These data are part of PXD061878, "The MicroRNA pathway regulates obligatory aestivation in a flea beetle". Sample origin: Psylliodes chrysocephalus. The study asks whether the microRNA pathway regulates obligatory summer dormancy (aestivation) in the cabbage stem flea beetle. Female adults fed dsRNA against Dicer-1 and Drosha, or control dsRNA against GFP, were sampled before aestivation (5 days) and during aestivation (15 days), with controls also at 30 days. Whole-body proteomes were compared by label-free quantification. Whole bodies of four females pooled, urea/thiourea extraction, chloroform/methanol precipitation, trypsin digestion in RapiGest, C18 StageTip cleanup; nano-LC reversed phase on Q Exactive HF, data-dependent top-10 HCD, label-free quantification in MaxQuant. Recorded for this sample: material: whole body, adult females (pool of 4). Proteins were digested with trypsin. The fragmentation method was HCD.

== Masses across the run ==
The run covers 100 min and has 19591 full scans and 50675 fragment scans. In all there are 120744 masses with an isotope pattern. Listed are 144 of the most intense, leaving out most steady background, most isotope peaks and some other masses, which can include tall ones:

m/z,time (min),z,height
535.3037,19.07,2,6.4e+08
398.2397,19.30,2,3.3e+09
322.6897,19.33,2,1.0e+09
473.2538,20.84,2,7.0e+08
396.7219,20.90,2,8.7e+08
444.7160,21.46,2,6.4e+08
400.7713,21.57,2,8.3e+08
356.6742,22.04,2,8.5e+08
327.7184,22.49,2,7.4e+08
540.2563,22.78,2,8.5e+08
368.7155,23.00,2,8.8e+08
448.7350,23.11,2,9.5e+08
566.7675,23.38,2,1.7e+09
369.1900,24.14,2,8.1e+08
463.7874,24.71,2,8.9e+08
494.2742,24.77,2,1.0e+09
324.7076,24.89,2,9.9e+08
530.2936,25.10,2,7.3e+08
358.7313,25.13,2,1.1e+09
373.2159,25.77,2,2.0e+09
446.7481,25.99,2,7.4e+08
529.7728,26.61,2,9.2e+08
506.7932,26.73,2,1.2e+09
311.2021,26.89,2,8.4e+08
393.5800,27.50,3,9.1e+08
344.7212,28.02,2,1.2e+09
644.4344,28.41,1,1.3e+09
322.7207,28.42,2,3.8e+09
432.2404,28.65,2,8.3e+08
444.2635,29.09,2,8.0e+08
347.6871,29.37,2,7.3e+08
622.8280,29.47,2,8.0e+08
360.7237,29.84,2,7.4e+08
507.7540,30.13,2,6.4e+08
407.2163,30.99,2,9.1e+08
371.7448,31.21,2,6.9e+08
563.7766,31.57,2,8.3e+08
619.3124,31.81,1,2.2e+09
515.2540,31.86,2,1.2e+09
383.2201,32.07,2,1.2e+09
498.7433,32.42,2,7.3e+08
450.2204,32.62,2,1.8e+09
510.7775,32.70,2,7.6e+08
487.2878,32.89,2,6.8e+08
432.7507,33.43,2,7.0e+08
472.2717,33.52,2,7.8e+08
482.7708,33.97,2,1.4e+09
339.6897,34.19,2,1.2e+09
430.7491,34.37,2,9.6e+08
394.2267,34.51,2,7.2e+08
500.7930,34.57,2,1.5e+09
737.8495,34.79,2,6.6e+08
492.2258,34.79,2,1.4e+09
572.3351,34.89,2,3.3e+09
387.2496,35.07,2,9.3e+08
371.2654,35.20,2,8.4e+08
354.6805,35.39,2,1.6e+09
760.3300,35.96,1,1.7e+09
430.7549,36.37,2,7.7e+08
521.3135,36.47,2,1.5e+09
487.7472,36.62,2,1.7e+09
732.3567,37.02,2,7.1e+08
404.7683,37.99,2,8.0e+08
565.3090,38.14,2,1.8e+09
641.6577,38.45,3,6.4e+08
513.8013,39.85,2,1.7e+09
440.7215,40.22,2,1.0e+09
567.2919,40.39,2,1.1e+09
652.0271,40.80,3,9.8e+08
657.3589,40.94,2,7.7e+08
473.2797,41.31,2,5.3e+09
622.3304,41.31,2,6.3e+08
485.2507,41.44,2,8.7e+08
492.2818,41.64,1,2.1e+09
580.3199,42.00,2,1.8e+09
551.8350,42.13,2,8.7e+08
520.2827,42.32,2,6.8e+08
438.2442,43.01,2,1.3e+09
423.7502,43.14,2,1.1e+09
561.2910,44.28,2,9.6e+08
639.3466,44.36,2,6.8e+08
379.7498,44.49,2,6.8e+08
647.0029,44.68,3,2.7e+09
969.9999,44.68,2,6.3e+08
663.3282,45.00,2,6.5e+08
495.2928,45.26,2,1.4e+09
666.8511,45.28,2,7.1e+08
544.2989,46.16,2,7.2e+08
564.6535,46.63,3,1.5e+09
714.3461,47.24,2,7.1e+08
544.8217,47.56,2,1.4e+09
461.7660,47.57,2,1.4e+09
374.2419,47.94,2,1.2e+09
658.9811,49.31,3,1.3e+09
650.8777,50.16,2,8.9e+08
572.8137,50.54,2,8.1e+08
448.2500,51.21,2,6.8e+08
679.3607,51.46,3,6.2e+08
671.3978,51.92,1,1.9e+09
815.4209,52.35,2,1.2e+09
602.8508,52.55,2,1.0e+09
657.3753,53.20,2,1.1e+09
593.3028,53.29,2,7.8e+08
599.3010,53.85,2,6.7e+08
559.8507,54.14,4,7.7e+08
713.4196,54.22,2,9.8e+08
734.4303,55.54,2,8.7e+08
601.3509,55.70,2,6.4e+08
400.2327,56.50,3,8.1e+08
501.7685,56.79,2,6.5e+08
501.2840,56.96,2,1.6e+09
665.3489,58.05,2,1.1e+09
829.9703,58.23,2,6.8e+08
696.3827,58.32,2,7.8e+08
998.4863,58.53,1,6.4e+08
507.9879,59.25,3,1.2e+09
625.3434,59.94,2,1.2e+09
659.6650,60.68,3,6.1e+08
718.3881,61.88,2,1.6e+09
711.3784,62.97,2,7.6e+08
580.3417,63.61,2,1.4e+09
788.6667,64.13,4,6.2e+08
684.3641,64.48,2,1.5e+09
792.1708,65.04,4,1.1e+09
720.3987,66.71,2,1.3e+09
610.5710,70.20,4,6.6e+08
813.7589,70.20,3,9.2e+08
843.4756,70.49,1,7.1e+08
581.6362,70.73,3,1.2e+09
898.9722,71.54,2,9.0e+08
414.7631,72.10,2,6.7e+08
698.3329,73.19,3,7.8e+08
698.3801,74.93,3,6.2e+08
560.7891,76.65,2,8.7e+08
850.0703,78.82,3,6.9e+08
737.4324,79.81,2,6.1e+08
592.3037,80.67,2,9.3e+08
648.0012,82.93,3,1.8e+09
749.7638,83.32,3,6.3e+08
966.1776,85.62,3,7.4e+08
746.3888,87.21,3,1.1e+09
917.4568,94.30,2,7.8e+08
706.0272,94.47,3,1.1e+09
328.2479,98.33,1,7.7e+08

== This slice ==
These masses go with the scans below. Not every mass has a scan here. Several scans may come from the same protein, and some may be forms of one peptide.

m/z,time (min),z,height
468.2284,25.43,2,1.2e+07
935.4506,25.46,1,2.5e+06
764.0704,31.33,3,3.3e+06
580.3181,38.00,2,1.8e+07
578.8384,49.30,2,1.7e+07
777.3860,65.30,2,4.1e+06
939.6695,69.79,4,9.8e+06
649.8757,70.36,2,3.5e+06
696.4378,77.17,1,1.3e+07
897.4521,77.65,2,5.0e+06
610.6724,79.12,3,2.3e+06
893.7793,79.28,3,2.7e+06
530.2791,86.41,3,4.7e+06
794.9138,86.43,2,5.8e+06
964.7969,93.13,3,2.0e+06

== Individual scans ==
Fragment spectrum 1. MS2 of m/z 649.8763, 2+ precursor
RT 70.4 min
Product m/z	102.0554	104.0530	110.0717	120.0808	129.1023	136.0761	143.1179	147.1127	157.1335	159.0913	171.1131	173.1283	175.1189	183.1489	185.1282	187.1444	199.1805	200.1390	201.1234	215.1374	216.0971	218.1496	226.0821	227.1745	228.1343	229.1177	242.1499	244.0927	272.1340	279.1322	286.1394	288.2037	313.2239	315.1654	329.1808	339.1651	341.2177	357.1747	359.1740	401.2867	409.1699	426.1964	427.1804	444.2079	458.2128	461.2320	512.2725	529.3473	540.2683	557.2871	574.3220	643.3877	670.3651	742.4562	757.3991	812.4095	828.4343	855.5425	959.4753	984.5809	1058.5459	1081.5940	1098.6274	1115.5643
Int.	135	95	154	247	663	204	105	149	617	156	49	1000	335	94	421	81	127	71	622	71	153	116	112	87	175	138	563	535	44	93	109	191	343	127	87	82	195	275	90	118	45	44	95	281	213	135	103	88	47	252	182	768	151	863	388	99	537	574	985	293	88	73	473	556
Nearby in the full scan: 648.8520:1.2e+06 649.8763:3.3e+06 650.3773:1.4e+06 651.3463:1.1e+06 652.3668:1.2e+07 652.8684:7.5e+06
Proposed sequence: SLNELVNQLLR, probability 0.99
Fragment annotation: imm(E) (102.0554), a2+ (173.1283), y1+ (175.1189), b2+ (201.1234), y2+ (288.2037), b3+ (315.1654), int LNE-H2O (339.1651), int LNE (357.1747), y3+ (401.2867), b4-H2O+ (426.1964), b4-NH3+ (427.1804), b4+ (444.2079), y4+ (529.3473), b5-NH3+ (540.2683), b5+ (557.2871), y5+ (643.3877), y6+ (742.4562), y7+ (855.5425), y8+ (984.5809), y9-NH3+ (1081.5940), y9+ (1098.6274)

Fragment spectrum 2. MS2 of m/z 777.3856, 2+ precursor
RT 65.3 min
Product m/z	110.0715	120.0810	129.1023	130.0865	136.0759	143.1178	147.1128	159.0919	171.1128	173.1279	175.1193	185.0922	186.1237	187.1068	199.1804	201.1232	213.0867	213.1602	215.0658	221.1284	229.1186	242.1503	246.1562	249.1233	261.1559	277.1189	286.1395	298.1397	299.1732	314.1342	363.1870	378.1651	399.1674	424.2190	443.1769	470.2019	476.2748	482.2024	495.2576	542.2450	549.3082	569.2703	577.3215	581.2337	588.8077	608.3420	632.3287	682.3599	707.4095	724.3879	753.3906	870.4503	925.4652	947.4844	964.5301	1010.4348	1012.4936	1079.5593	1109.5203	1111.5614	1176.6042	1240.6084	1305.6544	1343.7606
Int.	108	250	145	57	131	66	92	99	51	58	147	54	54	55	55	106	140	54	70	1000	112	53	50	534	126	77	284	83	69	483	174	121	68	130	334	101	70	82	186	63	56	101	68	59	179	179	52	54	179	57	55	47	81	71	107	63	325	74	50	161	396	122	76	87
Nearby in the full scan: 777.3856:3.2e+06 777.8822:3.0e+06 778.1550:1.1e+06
Proposed sequence: TFEPDWAVIAYGGK, probability 0.99
Fragment annotation: imm(F) (120.0810), y1-H2O+ (129.1023), y1-NH3+ (130.0865), imm(Y) (136.0759), int AV-CO (143.1178), y1+ (147.1128), imm(W) (159.0919), int AV (171.1128), int PD-CO (185.0922), y2-H2O+ (186.1237), y2-NH3+ (187.1068), int PD (213.0867), int VI (213.1602), a2+ (221.1284), b2+ (249.1233), y3+ (261.1559), int FE (277.1189), b3+ (378.1651), int PDW (399.1674), y4+ (424.2190), int PDWA (470.2019), y5+ (495.2576), int PDWAV (569.2703), y11++ (588.8077), y6+ (608.3420), int PDWAVI (682.3599), y7+ (707.4095), y9+ (964.5301), y10+ (1079.5593), y11+ (1176.6042), y12+ (1305.6544)

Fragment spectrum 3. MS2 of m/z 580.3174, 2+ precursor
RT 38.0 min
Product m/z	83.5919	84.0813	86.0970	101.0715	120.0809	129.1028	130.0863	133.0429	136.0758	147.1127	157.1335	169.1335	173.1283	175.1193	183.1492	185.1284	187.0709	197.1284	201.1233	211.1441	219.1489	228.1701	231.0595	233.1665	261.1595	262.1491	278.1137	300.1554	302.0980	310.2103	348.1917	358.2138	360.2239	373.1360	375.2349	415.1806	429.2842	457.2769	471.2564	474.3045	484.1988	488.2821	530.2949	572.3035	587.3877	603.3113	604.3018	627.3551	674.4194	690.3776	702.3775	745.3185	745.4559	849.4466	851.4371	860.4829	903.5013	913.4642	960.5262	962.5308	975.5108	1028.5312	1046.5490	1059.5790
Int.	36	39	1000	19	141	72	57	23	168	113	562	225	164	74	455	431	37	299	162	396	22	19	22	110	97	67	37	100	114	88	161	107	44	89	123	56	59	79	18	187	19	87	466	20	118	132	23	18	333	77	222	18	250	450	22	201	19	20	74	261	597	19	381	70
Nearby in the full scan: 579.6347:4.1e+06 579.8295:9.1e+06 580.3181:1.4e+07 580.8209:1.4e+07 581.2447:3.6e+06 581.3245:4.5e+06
Proposed sequence: IADDASLVLSR, probability 0.99
Fragment annotation: imm(L/I) (86.0970), a2+ (157.1335), int SL-CO (173.1283), y1+ (175.1193), b2+ (185.1284), int AD (187.0709), int SL (201.1233), int DD (231.0595), y2+ (262.1491), b3+ (300.1554), int ADD (302.0980), int ADDA (373.1360), y3+ (375.2349), b4+ (415.1806), y4-NH3+ (457.2769), y4+ (474.3045), y5+ (587.3877), y6+ (674.4194), y7+ (745.4559), y8+ (860.4829), y9+ (975.5108), y10-H2O+ (1028.5312), y10+ (1046.5490)
Probable co-eluting peptide: VPLFVDQNVK, charge 2, m/z 579.83; its peaks: y1+ (147.1127), b2+ (197.1284), b3+ (310.2103), y3+ (360.2239), y4+ (488.2821), y5+ (603.3113), y6+ (702.3775), y7+ (849.4466), y8+ (962.5308), y9+ (1059.5790)

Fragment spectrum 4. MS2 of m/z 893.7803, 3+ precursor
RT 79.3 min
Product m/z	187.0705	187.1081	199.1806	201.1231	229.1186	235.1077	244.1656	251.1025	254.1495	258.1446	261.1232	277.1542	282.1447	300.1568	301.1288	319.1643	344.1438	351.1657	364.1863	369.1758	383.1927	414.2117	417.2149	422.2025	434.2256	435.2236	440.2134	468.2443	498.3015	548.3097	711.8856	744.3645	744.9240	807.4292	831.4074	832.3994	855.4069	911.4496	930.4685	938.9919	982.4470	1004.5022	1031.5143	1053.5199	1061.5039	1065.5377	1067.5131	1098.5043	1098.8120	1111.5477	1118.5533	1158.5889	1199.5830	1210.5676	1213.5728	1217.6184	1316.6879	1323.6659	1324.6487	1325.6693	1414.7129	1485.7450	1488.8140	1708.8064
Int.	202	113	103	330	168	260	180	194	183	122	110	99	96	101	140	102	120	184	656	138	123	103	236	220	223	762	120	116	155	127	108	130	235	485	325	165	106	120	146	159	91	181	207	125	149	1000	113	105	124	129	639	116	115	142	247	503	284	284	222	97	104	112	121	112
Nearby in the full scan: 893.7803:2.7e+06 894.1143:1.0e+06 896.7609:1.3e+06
Proposed sequence: EGISAVNWIDNYVVSTVSMDHTIK selected as M+1, probability 0.98
Fragment annotation: b2+ (187.0705), int GIS (258.1446), b3-H2O+ (282.1447), b3+ (300.1568), b4-H2O+ (369.1758), int NWI (414.2117), b5-H2O+ (440.2134), y4+ (498.3015), y6+ (744.3645), y7+ (831.4074), y16++ (911.4496), y8+ (930.4685), y17++ (1004.5022), y9+ (1031.5143), y18++ (1061.5039), b10-H2O+ (1067.5131), y10+ (1118.5533), b11+ (1199.5830), y11+ (1217.6184), y12+ (1316.6879), y15+ (1708.8064)

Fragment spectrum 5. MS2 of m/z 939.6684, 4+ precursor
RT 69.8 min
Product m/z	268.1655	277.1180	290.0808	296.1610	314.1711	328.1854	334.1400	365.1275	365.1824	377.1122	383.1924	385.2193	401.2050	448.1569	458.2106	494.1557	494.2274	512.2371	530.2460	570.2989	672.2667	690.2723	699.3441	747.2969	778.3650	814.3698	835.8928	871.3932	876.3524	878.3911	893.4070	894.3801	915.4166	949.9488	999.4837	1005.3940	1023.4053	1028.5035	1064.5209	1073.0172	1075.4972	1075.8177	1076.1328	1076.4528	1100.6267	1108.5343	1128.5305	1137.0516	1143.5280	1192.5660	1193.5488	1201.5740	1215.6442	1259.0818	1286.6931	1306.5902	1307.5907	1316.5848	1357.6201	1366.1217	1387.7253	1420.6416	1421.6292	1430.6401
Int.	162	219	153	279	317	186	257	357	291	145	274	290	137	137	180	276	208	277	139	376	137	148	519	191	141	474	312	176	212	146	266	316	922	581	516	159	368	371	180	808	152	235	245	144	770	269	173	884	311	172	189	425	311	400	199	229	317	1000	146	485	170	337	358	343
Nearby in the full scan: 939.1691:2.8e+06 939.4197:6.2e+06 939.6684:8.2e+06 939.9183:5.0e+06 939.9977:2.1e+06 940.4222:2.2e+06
Proposed sequence: ELASEC[Carbamidomethyl]GFEVDDEGAFVIDHLNYDITDEGQHTK selected as M+2, probability 0.99
Fragment annotation: int FE (277.1180), int EC[Carbamidomethyl] (290.0808), b3-H2O+ (296.1610), b3+ (314.1711), int VID (328.1854), int GFE (334.1400), int C[Carbamidomethyl]GF (365.1275), int SEC[Carbamidomethyl] (377.1122), b4-H2O+ (383.1924), y3+ (385.2193), b4+ (401.2050), y8++ (458.2106), b5-H2O+ (512.2371), b5+ (530.2460), y5+ (570.2989), b6-H2O+ (672.2667), b6+ (690.2723), y6+ (699.3441), b7+ (747.2969), y7+ (814.3698), y14++ (835.8928), b8-H2O+ (876.3524), y15++ (893.4070), y8+ (915.4166), y16++ (949.9488), y17++ (999.4837), b9-H2O+ (1005.3940), b9+ (1023.4053), y9+ (1028.5035), y18++ (1073.0172), y19++ (1108.5343), y20-NH3++ (1128.5305), y20++ (1137.0516), y10+ (1143.5280), y21-H2O++ (1192.5660), y21++ (1201.5740), y22++ (1259.0818), y11+ (1306.5902), y23-H2O++ (1307.5907), y23++ (1316.5848), y24-NH3++ (1357.6201), y24++ (1366.1217), y12+ (1420.6416), y25++ (1430.6401)

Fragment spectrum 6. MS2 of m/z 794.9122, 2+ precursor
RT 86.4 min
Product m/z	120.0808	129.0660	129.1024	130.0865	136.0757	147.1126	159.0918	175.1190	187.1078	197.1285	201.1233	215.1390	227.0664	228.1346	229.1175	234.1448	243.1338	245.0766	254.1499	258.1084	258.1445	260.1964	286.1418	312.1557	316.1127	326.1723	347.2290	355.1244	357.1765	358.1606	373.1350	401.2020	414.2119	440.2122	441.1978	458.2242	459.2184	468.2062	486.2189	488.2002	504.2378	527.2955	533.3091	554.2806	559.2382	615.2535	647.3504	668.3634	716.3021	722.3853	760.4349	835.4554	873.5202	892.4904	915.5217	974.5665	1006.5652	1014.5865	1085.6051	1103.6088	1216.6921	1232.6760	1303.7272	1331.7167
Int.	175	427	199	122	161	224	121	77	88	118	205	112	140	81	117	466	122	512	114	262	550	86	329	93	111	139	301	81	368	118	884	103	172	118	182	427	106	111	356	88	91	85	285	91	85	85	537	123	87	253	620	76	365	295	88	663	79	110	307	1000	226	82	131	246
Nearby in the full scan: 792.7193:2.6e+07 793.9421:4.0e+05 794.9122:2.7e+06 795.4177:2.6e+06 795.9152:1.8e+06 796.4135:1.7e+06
Proposed sequence: GAEDIETLLNWLSK, probability 0.99
Fragment annotation: b2+ (129.0660), y1-H2O+ (129.1024), y1-NH3+ (130.0865), y1+ (147.1126), imm(W) (159.0918), int TL-H2O (197.1285), int LS (201.1233), int TL (215.1390), int ED-H2O (227.0664), int LN (228.1346), int DI (229.1175), y2+ (234.1448), int IE (243.1338), int ED (245.0766), b3+ (258.1084), int AED (316.1127), y3+ (347.2290), b4-H2O+ (355.1244), int EDI (358.1606), b4+ (373.1350), int LNW (414.2119), a5+ (458.2242), b5-H2O+ (468.2062), b5+ (486.2189), int LLNW (527.2955), y4+ (533.3091), y5+ (647.3504), b7+ (716.3021), y6+ (760.4349), y7+ (873.5202), y8+ (974.5665), y9-H2O+ (1085.6051), y9+ (1103.6088), y10+ (1216.6921), y11+ (1331.7167)

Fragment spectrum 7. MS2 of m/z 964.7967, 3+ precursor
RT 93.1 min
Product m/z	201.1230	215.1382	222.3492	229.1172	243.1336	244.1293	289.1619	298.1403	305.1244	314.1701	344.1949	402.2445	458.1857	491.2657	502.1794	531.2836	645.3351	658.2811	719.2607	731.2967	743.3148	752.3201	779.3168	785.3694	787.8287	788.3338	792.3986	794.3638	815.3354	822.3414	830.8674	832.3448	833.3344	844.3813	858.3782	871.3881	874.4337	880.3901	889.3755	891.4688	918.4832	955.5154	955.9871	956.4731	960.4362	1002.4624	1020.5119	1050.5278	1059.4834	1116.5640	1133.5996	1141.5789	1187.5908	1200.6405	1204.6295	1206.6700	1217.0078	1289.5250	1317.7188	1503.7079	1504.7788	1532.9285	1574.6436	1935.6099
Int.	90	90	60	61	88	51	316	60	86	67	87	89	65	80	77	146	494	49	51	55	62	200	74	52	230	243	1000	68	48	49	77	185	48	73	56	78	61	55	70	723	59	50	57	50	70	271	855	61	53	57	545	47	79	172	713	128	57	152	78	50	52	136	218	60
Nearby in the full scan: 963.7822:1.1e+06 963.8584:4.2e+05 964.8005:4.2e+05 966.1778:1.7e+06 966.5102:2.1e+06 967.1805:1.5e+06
Proposed sequence: DKMDNDLGLGDDVDAIALEVFNELNR selected as M+1, probability 0.99
Fragment annotation: int DL-CO (201.1230), int LE-CO (215.1382), int DL (229.1172), int LE (243.1336), b2+ (244.1293), y2+ (289.1619), y5-H2O++ (314.1701), y3+ (402.2445), int DNDL (458.1857), y4+ (531.2836), y5+ (645.3351), b6+ (719.2607), b14-H2O++ (743.3148), b14++ (752.3201), b15-NH3++ (779.3168), b15++ (787.8287), b15++ iso1 (788.3338), y6+ (792.3986), b7-NH3+ (815.3354), b7+ (832.3448), b16++ (844.3813), b17-NH3++ (871.3881), y7-NH3+ (874.4337), b8+ (889.3755), y7+ (891.4688), b9+ (1002.4624), y8+ (1020.5119), b10+ (1059.4834), y9-NH3+ (1116.5640), y9+ (1133.5996), y10-NH3+ (1187.5908), y10+ (1204.6295), b12+ (1289.5250), y11+ (1317.7188), b15+ (1574.6436)

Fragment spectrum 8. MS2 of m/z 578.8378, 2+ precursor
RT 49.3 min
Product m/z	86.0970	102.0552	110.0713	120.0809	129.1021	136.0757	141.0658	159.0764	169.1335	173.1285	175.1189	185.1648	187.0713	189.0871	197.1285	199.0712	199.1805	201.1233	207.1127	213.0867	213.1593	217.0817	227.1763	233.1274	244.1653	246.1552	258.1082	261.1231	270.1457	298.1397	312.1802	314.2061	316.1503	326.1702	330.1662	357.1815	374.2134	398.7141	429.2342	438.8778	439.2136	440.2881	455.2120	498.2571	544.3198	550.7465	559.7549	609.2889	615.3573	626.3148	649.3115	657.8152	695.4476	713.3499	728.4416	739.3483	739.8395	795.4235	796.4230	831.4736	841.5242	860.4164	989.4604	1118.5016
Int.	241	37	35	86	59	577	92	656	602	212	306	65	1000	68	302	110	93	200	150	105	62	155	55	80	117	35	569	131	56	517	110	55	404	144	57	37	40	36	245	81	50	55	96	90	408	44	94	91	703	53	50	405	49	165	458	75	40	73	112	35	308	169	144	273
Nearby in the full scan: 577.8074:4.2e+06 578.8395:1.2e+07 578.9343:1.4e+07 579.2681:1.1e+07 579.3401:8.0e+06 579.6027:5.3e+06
Proposed sequence: DTVLIAGLQAR, probability 0.99
Fragment annotation: imm(L/I) (86.0970), y1+ (175.1189), a2+ (189.0871), b2-H2O+ (199.0712), b2+ (217.0817), y2+ (246.1552), b3-H2O+ (298.1397), int TVL (314.2061), b3+ (316.1503), y3+ (374.2134), b4+ (429.2342), y5+ (544.3198), y6+ (615.3573), y7+ (728.4416), y8+ (841.5242)
Probable co-eluting peptide: DAAYPVEEFSQWHR, charge 3, m/z 578.93; its peaks: b2+ (187.0713), b3+ (258.1082), y2+ (312.1802), y3+ (498.2571), y4+ (626.3148), y5+ (713.3499), y6+ (860.4164), y7+ (989.4604), y8+ (1118.5016)

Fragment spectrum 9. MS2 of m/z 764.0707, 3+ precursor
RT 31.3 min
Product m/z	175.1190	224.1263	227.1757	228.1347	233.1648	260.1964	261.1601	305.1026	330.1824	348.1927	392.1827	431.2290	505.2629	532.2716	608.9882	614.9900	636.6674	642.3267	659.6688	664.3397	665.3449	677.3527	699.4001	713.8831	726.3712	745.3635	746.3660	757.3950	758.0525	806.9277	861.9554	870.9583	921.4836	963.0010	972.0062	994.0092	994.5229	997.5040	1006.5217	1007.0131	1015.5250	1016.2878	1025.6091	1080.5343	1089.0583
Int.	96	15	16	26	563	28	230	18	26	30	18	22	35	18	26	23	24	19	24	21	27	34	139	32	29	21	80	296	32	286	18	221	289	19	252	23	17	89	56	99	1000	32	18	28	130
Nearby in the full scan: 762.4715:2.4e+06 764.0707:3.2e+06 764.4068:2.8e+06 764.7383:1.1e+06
Proposed sequence: LFSTTQVSVRPLQHTQYER, probability 0.99
Fragment annotation: y1+ (175.1190), int QV (228.1347), a2+ (233.1648), b2+ (261.1601), b3-H2O+ (330.1824), b3+ (348.1927), b4-H2O+ (431.2290), b5-H2O+ (532.2716), y10++ (664.3397), y17+++ (677.3527), y11++ (713.8831), y18+++ (726.3712), y12++ (757.3950), y13++ (806.9277), y14-H2O++ (861.9554), y14++ (870.9583), y15++ (921.4836), y16-H2O++ (963.0010), y16++ (972.0062), y17-H2O++ (1006.5217), y17-NH3++ (1007.0131), y17++ (1015.5250), y18-NH3++ (1080.5343), y18++ (1089.0583)

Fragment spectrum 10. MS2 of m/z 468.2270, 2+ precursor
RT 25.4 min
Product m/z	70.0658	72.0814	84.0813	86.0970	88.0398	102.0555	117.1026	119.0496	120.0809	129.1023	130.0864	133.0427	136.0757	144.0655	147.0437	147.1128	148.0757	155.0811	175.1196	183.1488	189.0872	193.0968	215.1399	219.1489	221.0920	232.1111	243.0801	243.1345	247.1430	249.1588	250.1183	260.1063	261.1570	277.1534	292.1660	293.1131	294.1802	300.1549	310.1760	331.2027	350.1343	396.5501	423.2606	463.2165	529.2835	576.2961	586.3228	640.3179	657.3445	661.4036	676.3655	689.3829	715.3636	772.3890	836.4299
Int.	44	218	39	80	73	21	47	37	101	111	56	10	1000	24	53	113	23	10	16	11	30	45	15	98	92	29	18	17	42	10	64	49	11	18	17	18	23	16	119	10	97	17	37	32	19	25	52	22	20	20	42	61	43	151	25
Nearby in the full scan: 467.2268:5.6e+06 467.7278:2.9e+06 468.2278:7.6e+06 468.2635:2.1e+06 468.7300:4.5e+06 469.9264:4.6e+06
Proposed sequence: YGEYLYK, probability 0.99
Fragment annotation: imm(K-NH3) (84.0813), imm(L/I) (86.0970), imm(E) (102.0555), y1-H2O+ (129.1023), y1-NH3+ (130.0864), imm(Y) (136.0757), y1+ (147.1128), a2+ (193.0968), b2+ (221.0920), int YL-CO (249.1588), int YL (277.1534), y2-H2O+ (292.1660), int EY (293.1131), y2+ (310.1760), b3+ (350.1343), y3+ (423.2606), int GEYL (463.2165), y4+ (586.3228), y5+ (715.3636), y6+ (772.3890)

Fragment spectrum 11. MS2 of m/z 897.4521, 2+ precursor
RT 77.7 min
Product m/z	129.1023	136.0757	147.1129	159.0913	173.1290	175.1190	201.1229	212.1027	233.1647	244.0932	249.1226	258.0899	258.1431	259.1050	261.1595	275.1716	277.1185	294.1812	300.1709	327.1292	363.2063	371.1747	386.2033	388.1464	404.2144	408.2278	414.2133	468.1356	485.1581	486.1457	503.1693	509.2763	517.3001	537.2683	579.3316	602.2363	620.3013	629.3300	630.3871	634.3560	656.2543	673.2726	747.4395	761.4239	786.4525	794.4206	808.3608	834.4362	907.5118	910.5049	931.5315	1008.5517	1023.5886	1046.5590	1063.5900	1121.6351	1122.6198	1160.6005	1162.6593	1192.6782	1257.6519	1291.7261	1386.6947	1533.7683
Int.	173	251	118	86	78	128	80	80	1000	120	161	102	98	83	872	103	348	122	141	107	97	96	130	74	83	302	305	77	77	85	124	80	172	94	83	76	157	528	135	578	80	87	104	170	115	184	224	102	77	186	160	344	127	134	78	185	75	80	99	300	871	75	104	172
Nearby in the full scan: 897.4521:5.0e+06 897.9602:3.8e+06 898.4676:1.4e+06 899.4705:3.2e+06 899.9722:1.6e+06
Proposed sequence: SGNEDVAITISQWVFK, probability 0.90
Fragment annotation: y1-H2O+ (129.1023), y1+ (147.1129), imm(W) (159.0913), b3+ (259.1050), y2+ (294.1812), b4+ (388.1464), b5-H2O+ (485.1581), b5-NH3+ (486.1457), b5+ (503.1693), y4+ (579.3316), b6+ (602.2363), b7-NH3+ (656.2543), b7+ (673.2726), y6+ (794.4206), y7+ (907.5118), y8+ (1008.5517), y9+ (1121.6351), y10+ (1192.6782), y11+ (1291.7261)

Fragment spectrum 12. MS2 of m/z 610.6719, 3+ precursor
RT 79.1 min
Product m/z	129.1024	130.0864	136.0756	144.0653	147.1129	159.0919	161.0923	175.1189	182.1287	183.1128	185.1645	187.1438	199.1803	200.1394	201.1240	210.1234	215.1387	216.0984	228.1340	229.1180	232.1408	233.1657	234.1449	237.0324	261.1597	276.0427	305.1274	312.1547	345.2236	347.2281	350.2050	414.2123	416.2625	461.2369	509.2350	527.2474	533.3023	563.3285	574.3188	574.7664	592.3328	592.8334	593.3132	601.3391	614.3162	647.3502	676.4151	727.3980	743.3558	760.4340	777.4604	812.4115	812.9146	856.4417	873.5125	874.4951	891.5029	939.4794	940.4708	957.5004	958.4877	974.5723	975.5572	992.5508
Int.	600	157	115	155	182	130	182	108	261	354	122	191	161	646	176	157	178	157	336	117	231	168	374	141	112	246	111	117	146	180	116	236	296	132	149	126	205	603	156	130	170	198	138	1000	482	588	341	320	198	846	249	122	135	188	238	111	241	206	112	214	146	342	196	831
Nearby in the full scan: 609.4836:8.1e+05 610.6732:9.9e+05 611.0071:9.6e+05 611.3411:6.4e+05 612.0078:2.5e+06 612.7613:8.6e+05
Compared with scan 6, this peptide measures about 241.18 Da heavier. Recurring here: scan 6's y1+, y2+, y3+, y4+, y5+, y6+, y7+ and y8+. Moved by the same mass: scan 6's b4+ to 614.3162 (b6+ here), b5+ to 727.3980 (b7+ here), b7+ to 957.5004 (b9+ here).
Proposed sequence: LKGAEDIETLLNWLSK, probability 0.99
Fragment annotation: y1-H2O+ (129.1024), y1-NH3+ (130.0864), y1+ (147.1129), imm(W) (159.0919), y2+ (234.1449), y3+ (347.2281), int LNW (414.2123), y4+ (533.3023), b11++ (592.3328), b11++ iso1 (592.8334), b6+ (614.3162), y5+ (647.3502), b7+ (727.3980), y6+ (760.4340), b8+ (856.4417), y7+ (873.5125), b9-H2O+ (939.4794), b9-NH3+ (940.4708), b9+ (957.5004), y8+ (974.5723)

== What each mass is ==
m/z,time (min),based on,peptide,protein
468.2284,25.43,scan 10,YGEYLYK,Dolichyl-diphosphooligosaccharide--protein glycosyltransferase 48 kDa subunit (A0A9P0D243)
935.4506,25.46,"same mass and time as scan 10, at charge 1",YGEYLYK,Dolichyl-diphosphooligosaccharide--protein glycosyltransferase 48 kDa subunit (A0A9P0D243)
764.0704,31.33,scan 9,LFSTTQVSVRPLQHTQYER,Dolichyl-diphosphooligosaccharide--protein glycosyltransferase 48 kDa subunit (A0A9P0D243)
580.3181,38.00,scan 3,IADDASLVLSR,Dolichyl-diphosphooligosaccharide--protein glycosyltransferase 48 kDa subunit (A0A9P0D243)
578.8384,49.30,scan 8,DTVLIAGLQAR,Dolichyl-diphosphooligosaccharide--protein glycosyltransferase 48 kDa subunit (A0A9P0D243)
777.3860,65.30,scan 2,TFEPDWAVIAYGGK,a variant or close relative of Lysosomal Pro-X carboxypeptidase (A0A9P0CNG3)
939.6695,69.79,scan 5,ELASEC[Carbamidomethyl]GFEVDDEGAFVIDHLNYDITDEGQHTK selected as M+2,Dolichyl-diphosphooligosaccharide--protein glycosyltransferase 48 kDa subunit (A0A9P0D243)
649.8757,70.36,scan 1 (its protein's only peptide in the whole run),SLNELVNQLLR,Ribosome biogenesis protein WDR12 homolog (A0A9P0GFA0) (rests on one peptide)
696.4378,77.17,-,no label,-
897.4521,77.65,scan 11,SGNEDVAITISQWVFK,Dolichyl-diphosphooligosaccharide--protein glycosyltransferase 48 kDa subunit (A0A9P0D243)
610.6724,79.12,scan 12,LKGAEDIETLLNWLSK,Lysosomal Pro-X carboxypeptidase (A0A9P0CNG3)
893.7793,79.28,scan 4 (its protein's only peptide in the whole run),EGISAVNWIDNYVVSTVSMDHTIK selected as M+1,Ribosome biogenesis protein WDR12 homolog (A0A9P0GFA0) (rests on one peptide)
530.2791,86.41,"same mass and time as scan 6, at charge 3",GAEDIETLLNWLSK,Lysosomal Pro-X carboxypeptidase (A0A9P0CNG3)
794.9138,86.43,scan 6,GAEDIETLLNWLSK,Lysosomal Pro-X carboxypeptidase (A0A9P0CNG3)
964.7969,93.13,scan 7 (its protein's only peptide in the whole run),DKMDNDLGLGDDVDAIALEVFNELNR selected as M+1,Striatin N-terminal domain-containing protein (A0A9P0CFX0) (rests on one peptide)

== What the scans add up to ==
- Scans 1 and 4: 2 peptides of Ribosome biogenesis protein WDR12 homolog (PSYICH_LOCUS13946, A0A9P0GFA0). These scans cover residues 37-47 and 258-281 of its 417 residues.
- Scans 2, 6 and 12: 3 peptides of Lysosomal Pro-X carboxypeptidase (PSYICH_LOCUS4992, A0A9P0CNG3) or of its close relatives.
- Scans 3, 5, 8, 9, 10 and 11: 6 peptides of Dolichyl-diphosphooligosaccharide--protein glycosyltransferase 48 kDa subunit (PSYICH_LOCUS12072, A0A9P0D243). These scans cover residues 52-69, 114-146, 215-225, 260-275 and 377-395 of its 434 residues.